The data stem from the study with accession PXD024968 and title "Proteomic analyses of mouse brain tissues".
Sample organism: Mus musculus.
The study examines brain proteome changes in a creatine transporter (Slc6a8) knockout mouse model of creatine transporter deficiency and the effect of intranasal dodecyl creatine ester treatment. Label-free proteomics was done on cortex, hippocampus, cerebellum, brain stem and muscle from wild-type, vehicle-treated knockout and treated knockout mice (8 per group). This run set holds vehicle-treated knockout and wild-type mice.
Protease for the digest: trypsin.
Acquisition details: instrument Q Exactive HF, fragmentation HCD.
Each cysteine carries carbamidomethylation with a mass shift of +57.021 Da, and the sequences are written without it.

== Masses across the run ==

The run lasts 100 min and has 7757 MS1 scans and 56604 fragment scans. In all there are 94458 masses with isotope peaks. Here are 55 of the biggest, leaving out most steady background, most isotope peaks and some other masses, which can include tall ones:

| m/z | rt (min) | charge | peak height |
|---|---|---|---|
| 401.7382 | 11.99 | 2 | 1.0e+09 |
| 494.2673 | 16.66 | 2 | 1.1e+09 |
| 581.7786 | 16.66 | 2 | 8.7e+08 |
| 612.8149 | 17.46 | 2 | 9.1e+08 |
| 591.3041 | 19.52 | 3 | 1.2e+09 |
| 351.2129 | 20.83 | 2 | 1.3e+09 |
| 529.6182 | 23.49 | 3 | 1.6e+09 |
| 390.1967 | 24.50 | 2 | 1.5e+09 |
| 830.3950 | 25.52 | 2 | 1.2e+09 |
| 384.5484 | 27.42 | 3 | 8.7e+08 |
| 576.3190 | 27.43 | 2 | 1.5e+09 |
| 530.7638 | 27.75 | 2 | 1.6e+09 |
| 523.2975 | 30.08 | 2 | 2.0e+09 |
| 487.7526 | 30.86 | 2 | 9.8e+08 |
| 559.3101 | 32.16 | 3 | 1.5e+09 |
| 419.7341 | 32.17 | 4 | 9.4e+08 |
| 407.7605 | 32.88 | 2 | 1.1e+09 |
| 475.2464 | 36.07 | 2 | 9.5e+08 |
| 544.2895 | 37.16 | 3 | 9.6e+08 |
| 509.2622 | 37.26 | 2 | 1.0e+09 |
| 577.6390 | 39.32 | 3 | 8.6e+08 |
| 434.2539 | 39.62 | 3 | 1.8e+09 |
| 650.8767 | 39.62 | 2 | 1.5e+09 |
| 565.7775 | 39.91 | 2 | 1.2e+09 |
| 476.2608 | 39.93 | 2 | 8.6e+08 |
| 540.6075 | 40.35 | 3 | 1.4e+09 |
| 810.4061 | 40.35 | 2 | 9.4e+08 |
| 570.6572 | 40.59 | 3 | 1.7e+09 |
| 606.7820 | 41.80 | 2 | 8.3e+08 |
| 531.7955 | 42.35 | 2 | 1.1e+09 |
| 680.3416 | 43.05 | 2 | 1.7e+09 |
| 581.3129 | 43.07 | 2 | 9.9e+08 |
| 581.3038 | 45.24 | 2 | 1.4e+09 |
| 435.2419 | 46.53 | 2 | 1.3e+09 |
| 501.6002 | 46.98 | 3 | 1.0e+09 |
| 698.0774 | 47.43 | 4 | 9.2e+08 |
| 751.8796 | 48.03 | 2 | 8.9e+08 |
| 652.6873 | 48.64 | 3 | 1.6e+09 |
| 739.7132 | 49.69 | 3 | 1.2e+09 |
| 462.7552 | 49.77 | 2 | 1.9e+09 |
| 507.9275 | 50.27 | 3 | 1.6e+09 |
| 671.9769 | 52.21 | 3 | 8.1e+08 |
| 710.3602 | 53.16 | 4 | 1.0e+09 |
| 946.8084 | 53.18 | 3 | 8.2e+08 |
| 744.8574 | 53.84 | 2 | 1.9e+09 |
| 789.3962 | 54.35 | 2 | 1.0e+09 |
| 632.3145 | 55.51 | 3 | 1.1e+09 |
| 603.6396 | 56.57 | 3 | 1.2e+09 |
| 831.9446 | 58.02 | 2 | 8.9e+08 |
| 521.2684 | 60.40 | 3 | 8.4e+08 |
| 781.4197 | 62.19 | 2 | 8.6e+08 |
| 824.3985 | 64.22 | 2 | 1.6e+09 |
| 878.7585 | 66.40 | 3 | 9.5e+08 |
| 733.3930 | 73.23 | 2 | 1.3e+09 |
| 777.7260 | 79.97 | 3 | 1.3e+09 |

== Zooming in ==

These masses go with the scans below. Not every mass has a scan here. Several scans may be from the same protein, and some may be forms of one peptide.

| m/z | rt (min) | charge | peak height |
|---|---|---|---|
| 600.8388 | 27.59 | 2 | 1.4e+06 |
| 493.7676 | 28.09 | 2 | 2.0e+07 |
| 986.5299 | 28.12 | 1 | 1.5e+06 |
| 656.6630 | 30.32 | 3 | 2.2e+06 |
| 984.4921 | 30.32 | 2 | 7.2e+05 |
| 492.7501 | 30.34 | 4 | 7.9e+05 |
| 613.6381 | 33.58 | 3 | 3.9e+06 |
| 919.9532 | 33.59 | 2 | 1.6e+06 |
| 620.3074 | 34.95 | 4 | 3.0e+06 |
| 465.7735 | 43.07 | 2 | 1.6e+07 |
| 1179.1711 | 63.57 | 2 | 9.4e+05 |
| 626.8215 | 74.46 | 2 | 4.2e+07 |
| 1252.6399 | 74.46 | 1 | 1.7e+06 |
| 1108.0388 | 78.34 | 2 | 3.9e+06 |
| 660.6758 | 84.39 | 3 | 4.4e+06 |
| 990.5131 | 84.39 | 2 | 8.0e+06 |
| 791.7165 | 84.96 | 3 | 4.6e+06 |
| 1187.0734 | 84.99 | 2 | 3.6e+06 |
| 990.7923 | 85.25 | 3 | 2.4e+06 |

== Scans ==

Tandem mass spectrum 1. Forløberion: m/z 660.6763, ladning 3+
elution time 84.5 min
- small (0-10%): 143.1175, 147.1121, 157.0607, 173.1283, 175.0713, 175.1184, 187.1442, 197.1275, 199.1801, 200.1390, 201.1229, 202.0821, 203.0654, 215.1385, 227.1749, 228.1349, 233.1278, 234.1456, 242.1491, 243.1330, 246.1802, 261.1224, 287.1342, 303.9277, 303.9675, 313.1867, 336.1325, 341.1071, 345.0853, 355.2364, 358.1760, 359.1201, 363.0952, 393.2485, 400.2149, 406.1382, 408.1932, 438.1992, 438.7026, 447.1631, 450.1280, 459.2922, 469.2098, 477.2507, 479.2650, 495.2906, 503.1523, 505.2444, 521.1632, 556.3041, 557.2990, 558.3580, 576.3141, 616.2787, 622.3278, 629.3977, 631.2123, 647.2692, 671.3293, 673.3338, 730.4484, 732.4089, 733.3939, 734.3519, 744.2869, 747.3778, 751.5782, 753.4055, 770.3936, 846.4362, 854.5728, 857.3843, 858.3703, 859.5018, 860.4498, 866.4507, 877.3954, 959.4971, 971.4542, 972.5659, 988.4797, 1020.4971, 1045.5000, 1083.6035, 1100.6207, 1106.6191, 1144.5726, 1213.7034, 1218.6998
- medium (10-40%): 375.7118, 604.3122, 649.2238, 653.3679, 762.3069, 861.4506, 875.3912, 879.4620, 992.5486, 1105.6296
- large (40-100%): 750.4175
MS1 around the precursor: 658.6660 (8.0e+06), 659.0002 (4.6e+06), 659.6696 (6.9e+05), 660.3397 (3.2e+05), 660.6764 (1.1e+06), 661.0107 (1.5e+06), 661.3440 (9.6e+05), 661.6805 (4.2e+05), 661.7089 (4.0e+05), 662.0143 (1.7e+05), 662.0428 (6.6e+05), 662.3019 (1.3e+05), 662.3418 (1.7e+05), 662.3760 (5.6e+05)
Rank 1: DSCSAQILILEPPYFVK
Reliability: almost certain
Protein: Titin (Ttn, A2ASS6)
What each peak is:
147.1121 y1+
175.0713 a2+
197.1275 y3++
199.1801 int(IL-CO)
203.0654 b2+
215.1385 int(LE-CO)
227.1749 int(IL)
233.1278 int(PY-CO)
242.1491 int(QI)
243.1330 int(LE)
246.1802 y2+
261.1224 int(PY)
287.1342 int(SAQ)
313.1867 int(AQI)
345.0853 b3-H2O+
358.1760 int(PPY)
363.0952 b3+
375.7118 y6++
393.2485 y3+
400.2149 int(SAQI)
406.1382 int(SCSA)
408.1932 int(PYF)
447.1631 int(CSAQ)
450.1280 b4+
503.1523 b5-H2O+
505.2444 int(PPYF)
521.1632 b5+
556.3041 y4+
604.3122 int(PPYFV)
622.3278 y16+++
631.2123 b6-H2O+
649.2238 b6+
653.3679 y5+
733.3939 y6-NH3+
744.2869 b7-H2O+
750.4175 y6+
762.3069 b7+
857.3843 b8-H2O+
858.3703 b8-NH3+
861.4506 y7-H2O+
875.3912 b8+
879.4620 y7+
971.4542 b9-NH3+
988.4797 b9+
992.5486 y8+
1105.6296 y9+
1218.6998 y10+

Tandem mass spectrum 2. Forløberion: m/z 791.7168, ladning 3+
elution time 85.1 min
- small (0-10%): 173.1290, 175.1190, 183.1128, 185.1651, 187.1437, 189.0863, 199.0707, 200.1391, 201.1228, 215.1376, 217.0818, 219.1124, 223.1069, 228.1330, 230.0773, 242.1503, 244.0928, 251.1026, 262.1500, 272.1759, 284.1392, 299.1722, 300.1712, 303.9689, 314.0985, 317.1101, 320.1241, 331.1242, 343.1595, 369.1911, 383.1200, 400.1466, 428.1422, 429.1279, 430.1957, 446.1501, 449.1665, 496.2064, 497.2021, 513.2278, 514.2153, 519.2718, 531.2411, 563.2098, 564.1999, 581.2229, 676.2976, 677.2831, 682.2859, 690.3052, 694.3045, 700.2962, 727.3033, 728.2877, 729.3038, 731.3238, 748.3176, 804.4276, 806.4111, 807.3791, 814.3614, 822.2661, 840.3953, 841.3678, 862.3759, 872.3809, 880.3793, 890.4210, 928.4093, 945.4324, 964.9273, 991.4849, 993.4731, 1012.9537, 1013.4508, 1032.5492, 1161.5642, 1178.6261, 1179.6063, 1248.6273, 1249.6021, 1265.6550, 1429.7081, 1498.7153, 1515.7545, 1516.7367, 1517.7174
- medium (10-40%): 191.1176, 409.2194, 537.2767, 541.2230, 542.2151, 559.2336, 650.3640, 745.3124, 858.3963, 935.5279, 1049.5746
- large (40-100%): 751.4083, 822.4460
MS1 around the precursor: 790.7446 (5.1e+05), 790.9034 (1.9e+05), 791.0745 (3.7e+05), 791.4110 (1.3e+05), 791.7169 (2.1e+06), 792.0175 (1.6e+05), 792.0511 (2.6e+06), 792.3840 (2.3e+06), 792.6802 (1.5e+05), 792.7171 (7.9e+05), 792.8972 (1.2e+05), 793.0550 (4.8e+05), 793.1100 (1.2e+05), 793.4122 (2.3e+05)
Rank 1: ESDNIWISYSENIATLQFSR
Reliability: almost certain
Protein: Titin (Ttn, A2ASS6)
What each peak is:
173.1290 int(IS-CO)
175.1190 y1+
183.1128 int(IS-H2O)
187.1437 int(TL-CO)
189.0863 a2+
199.0707 b2-H2O+
200.1391 int(NI-CO)
201.1228 int(IS)
215.1376 int(TL)
217.0818 b2+
223.1069 int(SY-CO)
228.1330 int(NI)
230.0773 int(DN)
242.1503 int(LQ)
244.0928 int(EN)
251.1026 int(SY)
262.1500 y2+
272.1759 int(IW-CO)
299.1722 int(NIA)
300.1712 int(IW)
314.0985 b3-H2O+
317.1101 int(SDN)
331.1242 int(SEN)
343.1595 int(DNI)
409.2194 y3+
428.1422 b4-H2O+
429.1279 b4-NH3+
430.1957 int(SDNI)
446.1501 b4+
519.2718 y4-H2O+
531.2411 a5+
537.2767 y4+
541.2230 b5-H2O+
542.2151 b5-NH3+
559.2336 b5+
650.3640 y5+
727.3033 b6-H2O+
728.2877 b6-NH3+
745.3124 b6+
751.4083 y6+
804.4276 y7-H2O+
806.4111 y14-NH3++
822.4460 y7+
840.3953 b7-H2O+
841.3678 b7-NH3+
858.3963 b7+
928.4093 b8-NH3+
935.5279 y8+
945.4324 b8+
1032.5492 y9-NH3+
1049.5746 y9+
1178.6261 y10+
1248.6273 y11-NH3+
1265.6550 y11+
1498.7153 y13-NH3+
1515.7545 y13+

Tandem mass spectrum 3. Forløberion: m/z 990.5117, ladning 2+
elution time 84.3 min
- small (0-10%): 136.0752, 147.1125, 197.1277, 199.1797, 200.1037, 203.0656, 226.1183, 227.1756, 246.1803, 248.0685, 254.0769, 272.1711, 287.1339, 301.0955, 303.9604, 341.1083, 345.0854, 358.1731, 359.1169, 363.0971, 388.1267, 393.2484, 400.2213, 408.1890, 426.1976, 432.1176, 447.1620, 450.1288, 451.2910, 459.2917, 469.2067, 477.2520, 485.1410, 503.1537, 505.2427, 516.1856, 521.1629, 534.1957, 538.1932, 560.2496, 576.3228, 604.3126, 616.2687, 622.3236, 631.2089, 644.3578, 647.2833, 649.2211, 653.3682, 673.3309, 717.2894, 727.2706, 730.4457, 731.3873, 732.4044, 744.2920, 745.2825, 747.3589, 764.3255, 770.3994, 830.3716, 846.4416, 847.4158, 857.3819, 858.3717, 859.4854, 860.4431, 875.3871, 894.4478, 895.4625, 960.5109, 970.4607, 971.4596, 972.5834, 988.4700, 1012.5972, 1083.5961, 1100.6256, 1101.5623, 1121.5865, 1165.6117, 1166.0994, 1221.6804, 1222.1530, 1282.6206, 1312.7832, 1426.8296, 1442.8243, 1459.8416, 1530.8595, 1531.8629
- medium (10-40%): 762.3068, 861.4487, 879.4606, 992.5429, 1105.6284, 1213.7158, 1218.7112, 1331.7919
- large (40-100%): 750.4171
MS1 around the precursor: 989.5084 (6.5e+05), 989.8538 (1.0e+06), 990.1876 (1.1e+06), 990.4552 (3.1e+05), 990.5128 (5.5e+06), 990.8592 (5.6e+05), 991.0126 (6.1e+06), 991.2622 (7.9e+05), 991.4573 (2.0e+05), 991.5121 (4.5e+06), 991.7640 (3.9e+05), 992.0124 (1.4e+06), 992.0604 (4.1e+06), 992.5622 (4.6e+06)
Same neutral mass as scan 1, at another charge and at about the same time. The peaks in common include that scan's y2+, y3+, y5+, y6+, y7+, y8+, y9+ and y10+.
Rank 1: DSCSAQILILEPPYFVK
Reliability: almost certain
Protein: Titin (Ttn, A2ASS6)
What each peak is:
136.0752 Y immonium
147.1125 y1+
199.1797 int(IL-CO)
200.1037 int(AQ)
203.0656 b2+
227.1756 int(IL)
246.1803 y2+
248.0685 int(SC)
287.1339 int(SAQ)
345.0854 b3-H2O+
358.1731 int(PPY)
363.0971 b3+
393.2484 y3+
400.2213 int(SAQI)
408.1890 int(PYF)
432.1176 b4-H2O+
447.1620 int(CSAQ)
450.1288 b4+
503.1537 b5-H2O+
505.2427 int(PPYF)
521.1629 b5+
604.3126 int(PPYFV)
631.2089 b6-H2O+
649.2211 b6+
653.3682 y5+
744.2920 b7-H2O+
745.2825 b7-NH3+
750.4171 y6+
762.3068 b7+
857.3819 b8-H2O+
858.3717 b8-NH3+
861.4487 y7-H2O+
875.3871 b8+
879.4606 y7+
970.4607 b9-H2O+
971.4596 b9-NH3+
988.4700 b9+
992.5429 y8+
1101.5623 b10+
1105.6284 y9+
1218.7112 y10+
1331.7919 y11+
1442.8243 y12-NH3+
1459.8416 y12+

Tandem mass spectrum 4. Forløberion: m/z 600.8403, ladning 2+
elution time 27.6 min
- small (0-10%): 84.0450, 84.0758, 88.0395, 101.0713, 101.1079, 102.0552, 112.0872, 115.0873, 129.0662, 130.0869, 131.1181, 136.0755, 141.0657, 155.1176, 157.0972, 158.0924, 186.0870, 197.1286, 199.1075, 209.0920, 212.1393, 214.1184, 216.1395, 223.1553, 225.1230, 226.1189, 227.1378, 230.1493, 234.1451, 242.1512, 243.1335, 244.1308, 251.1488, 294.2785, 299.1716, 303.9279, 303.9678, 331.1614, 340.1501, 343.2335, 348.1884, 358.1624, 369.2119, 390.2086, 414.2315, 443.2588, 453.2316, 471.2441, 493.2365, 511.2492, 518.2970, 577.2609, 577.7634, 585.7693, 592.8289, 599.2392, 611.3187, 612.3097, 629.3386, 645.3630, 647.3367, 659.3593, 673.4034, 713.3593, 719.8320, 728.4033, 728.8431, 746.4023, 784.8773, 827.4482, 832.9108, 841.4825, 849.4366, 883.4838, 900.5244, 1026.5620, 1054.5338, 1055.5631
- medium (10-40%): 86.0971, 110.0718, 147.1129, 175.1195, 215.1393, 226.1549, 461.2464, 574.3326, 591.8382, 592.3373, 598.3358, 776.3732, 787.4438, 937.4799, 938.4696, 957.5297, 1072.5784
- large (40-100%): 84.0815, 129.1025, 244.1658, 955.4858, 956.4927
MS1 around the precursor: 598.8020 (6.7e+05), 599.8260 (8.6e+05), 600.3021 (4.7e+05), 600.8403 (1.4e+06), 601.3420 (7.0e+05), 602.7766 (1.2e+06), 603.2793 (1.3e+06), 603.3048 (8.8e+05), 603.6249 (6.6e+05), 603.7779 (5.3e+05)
Rank 1: KN[Deamidated]GINVIASQR
Reliability: almost certain
Protein: Titin (Ttn, A2ASS6)
What each peak is:
84.0450 Q-NH3 immonium
84.0815 K-NH3 immonium
86.0971 L/I immonium
101.0713 Q immonium
101.1079 a1+
112.0872 R-NH3 immonium
158.0924 y1-NH3+
175.1195 y1+
226.1189 b2-H2O+
244.1308 b2+
390.2086 y3+
414.2315 b4+
461.2464 y4+
511.2492 b5-NH3+
574.3326 y5+
591.8382 precursor-H2O++
592.3373 precursor-H2O++ isotope
673.4034 y6+
787.4438 y7+
883.4838 y8-NH3+
900.5244 y8+
957.5297 y9+
1026.5620 b10+
1055.5631 y10-NH3+
1072.5784 y10+

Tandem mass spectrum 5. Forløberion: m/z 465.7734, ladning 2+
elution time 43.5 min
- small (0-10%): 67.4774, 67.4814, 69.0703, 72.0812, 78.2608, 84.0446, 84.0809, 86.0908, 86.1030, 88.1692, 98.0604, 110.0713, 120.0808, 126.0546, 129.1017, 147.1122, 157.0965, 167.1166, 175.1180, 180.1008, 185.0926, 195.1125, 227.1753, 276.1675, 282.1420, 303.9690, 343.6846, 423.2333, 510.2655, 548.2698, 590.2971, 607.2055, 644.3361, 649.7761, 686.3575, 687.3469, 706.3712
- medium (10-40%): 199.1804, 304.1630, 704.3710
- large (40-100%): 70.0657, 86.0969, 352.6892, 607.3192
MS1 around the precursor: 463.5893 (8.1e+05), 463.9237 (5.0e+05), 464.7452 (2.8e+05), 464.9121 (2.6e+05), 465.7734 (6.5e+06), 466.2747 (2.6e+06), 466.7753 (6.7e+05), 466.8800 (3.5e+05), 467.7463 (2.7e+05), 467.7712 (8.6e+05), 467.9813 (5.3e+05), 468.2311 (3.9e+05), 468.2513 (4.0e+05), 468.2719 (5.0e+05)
Rank 1: IIPPSFTR
Reliability: almost certain
Protein: Titin (Ttn, A2ASS6)
What each peak is:
70.0657 P immonium
86.0969 L/I immonium
120.0808 F immonium
157.0965 int(PS-CO)
167.1166 int(PP-CO)
175.1180 y1+
185.0926 int(PS)
195.1125 int(PP)
199.1804 a2+
227.1753 b2+
276.1675 y2+
282.1420 int(PPS)
304.1630 y5++
343.6846 y6-H2O++
352.6892 y6++
423.2333 y3+
510.2655 y4+
590.2971 y5-NH3+
607.3192 y5+
686.3575 y6-H2O+
687.3469 y6-NH3+
704.3710 y6+

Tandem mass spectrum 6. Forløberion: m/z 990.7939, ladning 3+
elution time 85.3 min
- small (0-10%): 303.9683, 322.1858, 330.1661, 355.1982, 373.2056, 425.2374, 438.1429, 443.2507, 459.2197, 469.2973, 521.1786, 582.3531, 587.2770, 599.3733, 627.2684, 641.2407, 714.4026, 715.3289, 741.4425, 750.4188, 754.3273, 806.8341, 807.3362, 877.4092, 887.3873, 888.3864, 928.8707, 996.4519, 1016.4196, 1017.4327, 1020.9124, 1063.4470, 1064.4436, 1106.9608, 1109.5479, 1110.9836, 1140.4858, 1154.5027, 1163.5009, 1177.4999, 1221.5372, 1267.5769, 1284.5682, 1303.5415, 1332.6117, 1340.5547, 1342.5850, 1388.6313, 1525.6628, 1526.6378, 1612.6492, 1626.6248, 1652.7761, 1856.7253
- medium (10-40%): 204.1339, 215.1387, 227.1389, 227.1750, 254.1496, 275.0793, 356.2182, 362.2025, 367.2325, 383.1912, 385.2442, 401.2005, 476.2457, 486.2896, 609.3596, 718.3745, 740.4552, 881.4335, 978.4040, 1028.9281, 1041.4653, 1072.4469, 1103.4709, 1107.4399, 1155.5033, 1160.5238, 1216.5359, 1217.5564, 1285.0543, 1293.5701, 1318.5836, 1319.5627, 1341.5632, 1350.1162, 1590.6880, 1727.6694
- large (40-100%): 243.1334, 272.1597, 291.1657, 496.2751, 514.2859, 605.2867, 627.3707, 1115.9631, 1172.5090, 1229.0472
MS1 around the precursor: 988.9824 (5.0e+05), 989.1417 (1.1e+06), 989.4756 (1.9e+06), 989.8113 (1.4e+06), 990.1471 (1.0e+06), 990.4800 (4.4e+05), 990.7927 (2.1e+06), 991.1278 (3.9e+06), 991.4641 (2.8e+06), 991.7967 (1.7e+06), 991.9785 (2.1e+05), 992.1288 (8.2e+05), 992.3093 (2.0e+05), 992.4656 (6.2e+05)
Rank 1: no peptide assigned

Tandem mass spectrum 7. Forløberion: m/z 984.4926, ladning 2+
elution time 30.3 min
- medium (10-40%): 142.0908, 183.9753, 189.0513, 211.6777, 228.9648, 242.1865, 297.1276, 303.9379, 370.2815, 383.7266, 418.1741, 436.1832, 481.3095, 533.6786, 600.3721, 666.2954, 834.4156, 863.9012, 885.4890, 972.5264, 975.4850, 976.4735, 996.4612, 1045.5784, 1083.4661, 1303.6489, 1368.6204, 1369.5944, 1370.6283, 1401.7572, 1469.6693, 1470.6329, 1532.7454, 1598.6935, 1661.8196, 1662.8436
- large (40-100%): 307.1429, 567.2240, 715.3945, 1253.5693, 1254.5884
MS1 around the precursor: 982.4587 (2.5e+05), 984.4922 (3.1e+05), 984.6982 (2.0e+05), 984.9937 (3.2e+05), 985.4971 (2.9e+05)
Rank 1: KLKETN[Deamidated]GLSGSSVVMECK
Reliability: almost certain
Protein: Titin (Ttn, A2ASS6)
What each peak is:
242.1865 b2+
307.1429 y2+
370.2815 b3+
418.1741 y3-H2O+
436.1832 y3+
481.3095 b4-H2O+
567.2240 y4+
600.3721 b5+
666.2954 y5+
715.3945 b6+
863.9012 y16++
885.4890 b8+
972.5264 b9+
975.4850 precursor-H2O++
996.4612 y9+
1083.4661 y10+
1253.5693 y12+
1368.6204 y13+
1401.7572 b14+
1469.6693 y14+
1598.6935 y15+
1661.8196 b16+

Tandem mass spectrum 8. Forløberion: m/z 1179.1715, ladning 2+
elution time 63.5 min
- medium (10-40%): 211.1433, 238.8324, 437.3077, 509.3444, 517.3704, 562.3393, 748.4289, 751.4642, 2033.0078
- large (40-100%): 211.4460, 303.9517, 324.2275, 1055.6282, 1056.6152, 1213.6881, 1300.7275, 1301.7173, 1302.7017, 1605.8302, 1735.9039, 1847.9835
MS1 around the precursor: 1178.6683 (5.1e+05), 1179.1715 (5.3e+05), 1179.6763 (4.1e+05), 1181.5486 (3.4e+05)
Rank 1: GKPLILEGTFSGTPPISVTWKK with an M+1 precursor
Reliability: highly likely
Protein: Titin (Ttn, A2ASS6)
What each peak is:
211.1433 int(PL)
324.2275 int(PLI)
509.3444 b5+
562.3393 y4+
748.4289 y6+
751.4642 b7+
1055.6282 y9+
1056.6152 b10+
1213.6881 y11+
1300.7275 y12+
1301.7173 b13+
1847.9835 y17+

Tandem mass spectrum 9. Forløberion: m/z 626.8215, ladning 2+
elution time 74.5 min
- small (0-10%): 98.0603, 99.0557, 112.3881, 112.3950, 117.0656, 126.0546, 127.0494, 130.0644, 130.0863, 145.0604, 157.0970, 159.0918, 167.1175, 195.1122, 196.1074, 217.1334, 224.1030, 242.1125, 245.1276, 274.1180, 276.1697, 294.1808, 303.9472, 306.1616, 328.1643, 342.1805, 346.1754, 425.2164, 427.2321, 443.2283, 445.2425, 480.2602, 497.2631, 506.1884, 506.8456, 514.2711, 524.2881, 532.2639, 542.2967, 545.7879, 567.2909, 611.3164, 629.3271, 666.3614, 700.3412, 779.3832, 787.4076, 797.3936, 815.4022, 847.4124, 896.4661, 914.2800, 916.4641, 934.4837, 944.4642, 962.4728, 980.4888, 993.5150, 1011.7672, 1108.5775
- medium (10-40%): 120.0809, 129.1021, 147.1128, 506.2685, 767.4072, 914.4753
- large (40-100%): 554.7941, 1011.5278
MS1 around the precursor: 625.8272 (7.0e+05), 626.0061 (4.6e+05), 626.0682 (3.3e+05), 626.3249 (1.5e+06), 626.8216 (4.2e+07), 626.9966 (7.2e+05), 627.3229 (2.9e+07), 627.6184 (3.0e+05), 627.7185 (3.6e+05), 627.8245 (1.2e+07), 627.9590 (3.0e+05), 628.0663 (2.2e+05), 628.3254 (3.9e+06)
Rank 1: GSPPFTVSWFK
Reliability: almost certain
Protein: Titin (Ttn, A2ASS6)
What each peak is:
117.0656 a2+
120.0809 F immonium
127.0494 b2-H2O+
129.1021 y1-H2O+
130.0863 y1-NH3+
145.0604 b2+
147.1128 y1+
159.0918 W immonium
167.1175 int(PP-CO)
195.1122 int(PP)
217.1334 int(PF-CO)
224.1030 b3-H2O+
242.1125 b3+
245.1276 int(PF)
274.1180 int(SW)
276.1697 y2-H2O+
294.1808 y2+
328.1643 int(PFT-H2O)
342.1805 int(PPF)
346.1754 int(PFT)
443.2283 int(PPFT)
445.2425 int(PFTV)
480.2602 y3+
497.2631 y8-H2O++
506.2685 y8++
542.2967 int(PPFTV)
545.7879 y9-H2O++
554.7941 y9++
567.2909 y4+
629.3271 int(PPFTVS)
666.3614 y5+
767.4072 y6+
896.4661 y7-H2O+
914.4753 y7+
993.5150 y8-H2O+
1011.5278 y8+
1108.5775 y9+

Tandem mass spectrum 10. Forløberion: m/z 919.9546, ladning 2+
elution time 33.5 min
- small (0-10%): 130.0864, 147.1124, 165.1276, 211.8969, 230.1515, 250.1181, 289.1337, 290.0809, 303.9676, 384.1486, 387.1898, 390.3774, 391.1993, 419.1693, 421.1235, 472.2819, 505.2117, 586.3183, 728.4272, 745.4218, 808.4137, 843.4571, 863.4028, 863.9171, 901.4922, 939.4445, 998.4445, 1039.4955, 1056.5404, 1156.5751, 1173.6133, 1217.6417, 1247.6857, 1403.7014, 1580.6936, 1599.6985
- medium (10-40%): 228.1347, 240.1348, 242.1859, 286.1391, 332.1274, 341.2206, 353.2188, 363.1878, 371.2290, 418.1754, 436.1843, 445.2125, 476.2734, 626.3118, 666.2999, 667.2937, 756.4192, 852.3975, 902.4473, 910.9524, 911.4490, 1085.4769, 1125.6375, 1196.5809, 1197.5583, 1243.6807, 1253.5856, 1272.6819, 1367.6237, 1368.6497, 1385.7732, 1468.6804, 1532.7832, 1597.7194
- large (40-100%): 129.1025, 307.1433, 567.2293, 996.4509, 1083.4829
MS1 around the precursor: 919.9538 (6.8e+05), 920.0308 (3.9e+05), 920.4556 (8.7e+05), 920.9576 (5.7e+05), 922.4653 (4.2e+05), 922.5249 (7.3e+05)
Relative to scan 7, this peptide measures about 129.08 Da lighter. Shared peaks include that scan's y2+, y3+, y4+, y5+, y9+, y10+ and y12+. Moved by the same mass: that scan's b6+ to 586.3183 (b5+ here), b8+ to 756.4192 (b7+ here), b9+ to 843.4571 (b8+ here), b14+ to 1272.6819 (b13+ here).
Rank 1: LKETNGLSGSSVVMECK
Reliability: almost certain
Protein: Titin (Ttn, A2ASS6)
What each peak is:
129.1025 y1-H2O+
130.0864 y1-NH3+
147.1124 y1+
242.1859 b2+
289.1337 y2-H2O+
290.0809 int(EC)
307.1433 y2+
353.2188 b3-H2O+
371.2290 b3+
418.1754 y3-H2O+
421.1235 int(MEC)
436.1843 y3+
472.2819 b4+
567.2293 y4+
586.3183 b5+
626.3118 b6-NH3+
666.2999 y5+
728.4272 a7+
756.4192 b7+
843.4571 b8+
852.3975 y7+
863.4028 y16++
910.9524 precursor-H2O++
911.4490 precursor-NH3++
996.4509 y9+
1056.5404 b11-H2O+
1083.4829 y10+
1156.5751 b12-NH3+
1173.6133 b12+
1196.5809 y11+
1253.5856 y12+
1272.6819 b13+
1367.6237 y13+
1403.7014 b14+
1468.6804 y14+
1532.7832 b15+
1580.6936 y15-NH3+
1597.7194 y15+

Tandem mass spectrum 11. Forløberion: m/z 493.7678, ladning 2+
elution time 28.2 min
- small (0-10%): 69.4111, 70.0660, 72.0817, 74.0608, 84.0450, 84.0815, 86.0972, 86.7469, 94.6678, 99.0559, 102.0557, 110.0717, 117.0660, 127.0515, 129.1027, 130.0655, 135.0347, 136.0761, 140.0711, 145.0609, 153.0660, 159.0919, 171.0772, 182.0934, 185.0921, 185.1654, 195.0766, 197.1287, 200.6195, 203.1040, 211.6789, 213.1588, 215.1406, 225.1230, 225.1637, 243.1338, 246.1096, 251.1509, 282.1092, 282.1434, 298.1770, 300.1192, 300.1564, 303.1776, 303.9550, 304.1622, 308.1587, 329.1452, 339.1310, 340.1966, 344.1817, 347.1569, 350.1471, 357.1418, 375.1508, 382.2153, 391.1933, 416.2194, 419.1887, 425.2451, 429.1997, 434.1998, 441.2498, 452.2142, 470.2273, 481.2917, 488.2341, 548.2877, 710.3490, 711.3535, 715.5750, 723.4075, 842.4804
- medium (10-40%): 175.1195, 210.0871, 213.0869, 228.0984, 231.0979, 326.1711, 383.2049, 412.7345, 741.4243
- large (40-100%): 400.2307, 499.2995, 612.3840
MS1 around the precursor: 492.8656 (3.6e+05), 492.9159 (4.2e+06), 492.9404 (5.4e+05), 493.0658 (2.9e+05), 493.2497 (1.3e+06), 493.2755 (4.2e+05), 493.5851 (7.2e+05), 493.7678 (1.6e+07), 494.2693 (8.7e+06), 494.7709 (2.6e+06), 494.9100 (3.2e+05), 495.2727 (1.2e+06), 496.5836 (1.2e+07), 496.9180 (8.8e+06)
Rank 1: GSTELVPGAR
Reliability: almost certain
Protein: Titin (Ttn, A2ASS6)
What each peak is:
70.0660 P immonium
72.0817 V immonium
74.0608 T immonium
84.0450 E-H2O immonium
86.0972 L/I immonium
102.0557 E immonium
117.0660 a2+
127.0515 b2-H2O+
145.0609 b2+
175.1195 y1+
185.1654 int(LV-CO)
197.1287 int(VP)
203.1040 int(TE-CO)
213.0869 int(TE-H2O)
213.1588 int(LV)
215.1406 int(EL-CO)
225.1230 int(EL-H2O)
228.0984 b3-H2O+
231.0979 int(TE)
243.1338 int(EL)
246.1096 b3+
303.1776 y3+
326.1711 int(TEL-H2O)
344.1817 int(TEL)
347.1569 a4+
357.1418 b4-H2O+
375.1508 b4+
383.2049 y4-NH3+
400.2307 y4+
412.7345 y8-H2O++
470.2273 b5-H2O+
488.2341 b5+
499.2995 y5+
612.3840 y6+
723.4075 y7-H2O+
741.4243 y7+
842.4804 y8+

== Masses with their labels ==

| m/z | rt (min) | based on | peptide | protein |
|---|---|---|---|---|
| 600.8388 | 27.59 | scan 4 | KN[Deamidated]GINVIASQR | Ttn |
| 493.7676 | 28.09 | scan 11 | GSTELVPGAR | Ttn |
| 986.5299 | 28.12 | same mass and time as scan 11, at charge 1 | GSTELVPGAR | Ttn |
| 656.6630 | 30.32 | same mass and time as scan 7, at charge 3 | KLKETN[Deamidated]GLSGSSVVMECK | Ttn |
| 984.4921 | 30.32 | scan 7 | KLKETN[Deamidated]GLSGSSVVMECK | Ttn |
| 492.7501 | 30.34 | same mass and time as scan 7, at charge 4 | KLKETN[Deamidated]GLSGSSVVMECK | Ttn |
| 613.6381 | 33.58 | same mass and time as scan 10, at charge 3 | LKETNGLSGSSVVMECK | Ttn |
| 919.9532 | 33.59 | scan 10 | LKETNGLSGSSVVMECK | Ttn |
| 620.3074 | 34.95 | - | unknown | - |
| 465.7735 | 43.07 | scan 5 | IIPPSFTR | Ttn |
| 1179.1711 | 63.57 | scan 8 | GKPLILEGTFSGTPPISVTWKK with an M+1 precursor | Ttn |
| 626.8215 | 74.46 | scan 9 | GSPPFTVSWFK | Ttn |
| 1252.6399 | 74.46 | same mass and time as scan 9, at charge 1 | GSPPFTVSWFK | Ttn |
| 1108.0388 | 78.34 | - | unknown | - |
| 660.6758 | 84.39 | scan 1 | DSCSAQILILEPPYFVK | Ttn |
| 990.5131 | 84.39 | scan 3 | DSCSAQILILEPPYFVK | Ttn |
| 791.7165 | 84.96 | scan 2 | ESDNIWISYSENIATLQFSR | Ttn |
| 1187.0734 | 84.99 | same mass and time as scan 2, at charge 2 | ESDNIWISYSENIATLQFSR | Ttn |
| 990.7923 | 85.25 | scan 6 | unknown | - |

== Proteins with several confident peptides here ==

- Scans 1, 2, 3, 4, 5, 7, 8, 9, 10 and 11: 9 peptides of Titin (Ttn, A2ASS6). These scans cover residues 8423-8442, 8567-8592, 8688-8708, 8770-8801 and 8837-8853 of its 35213 residues.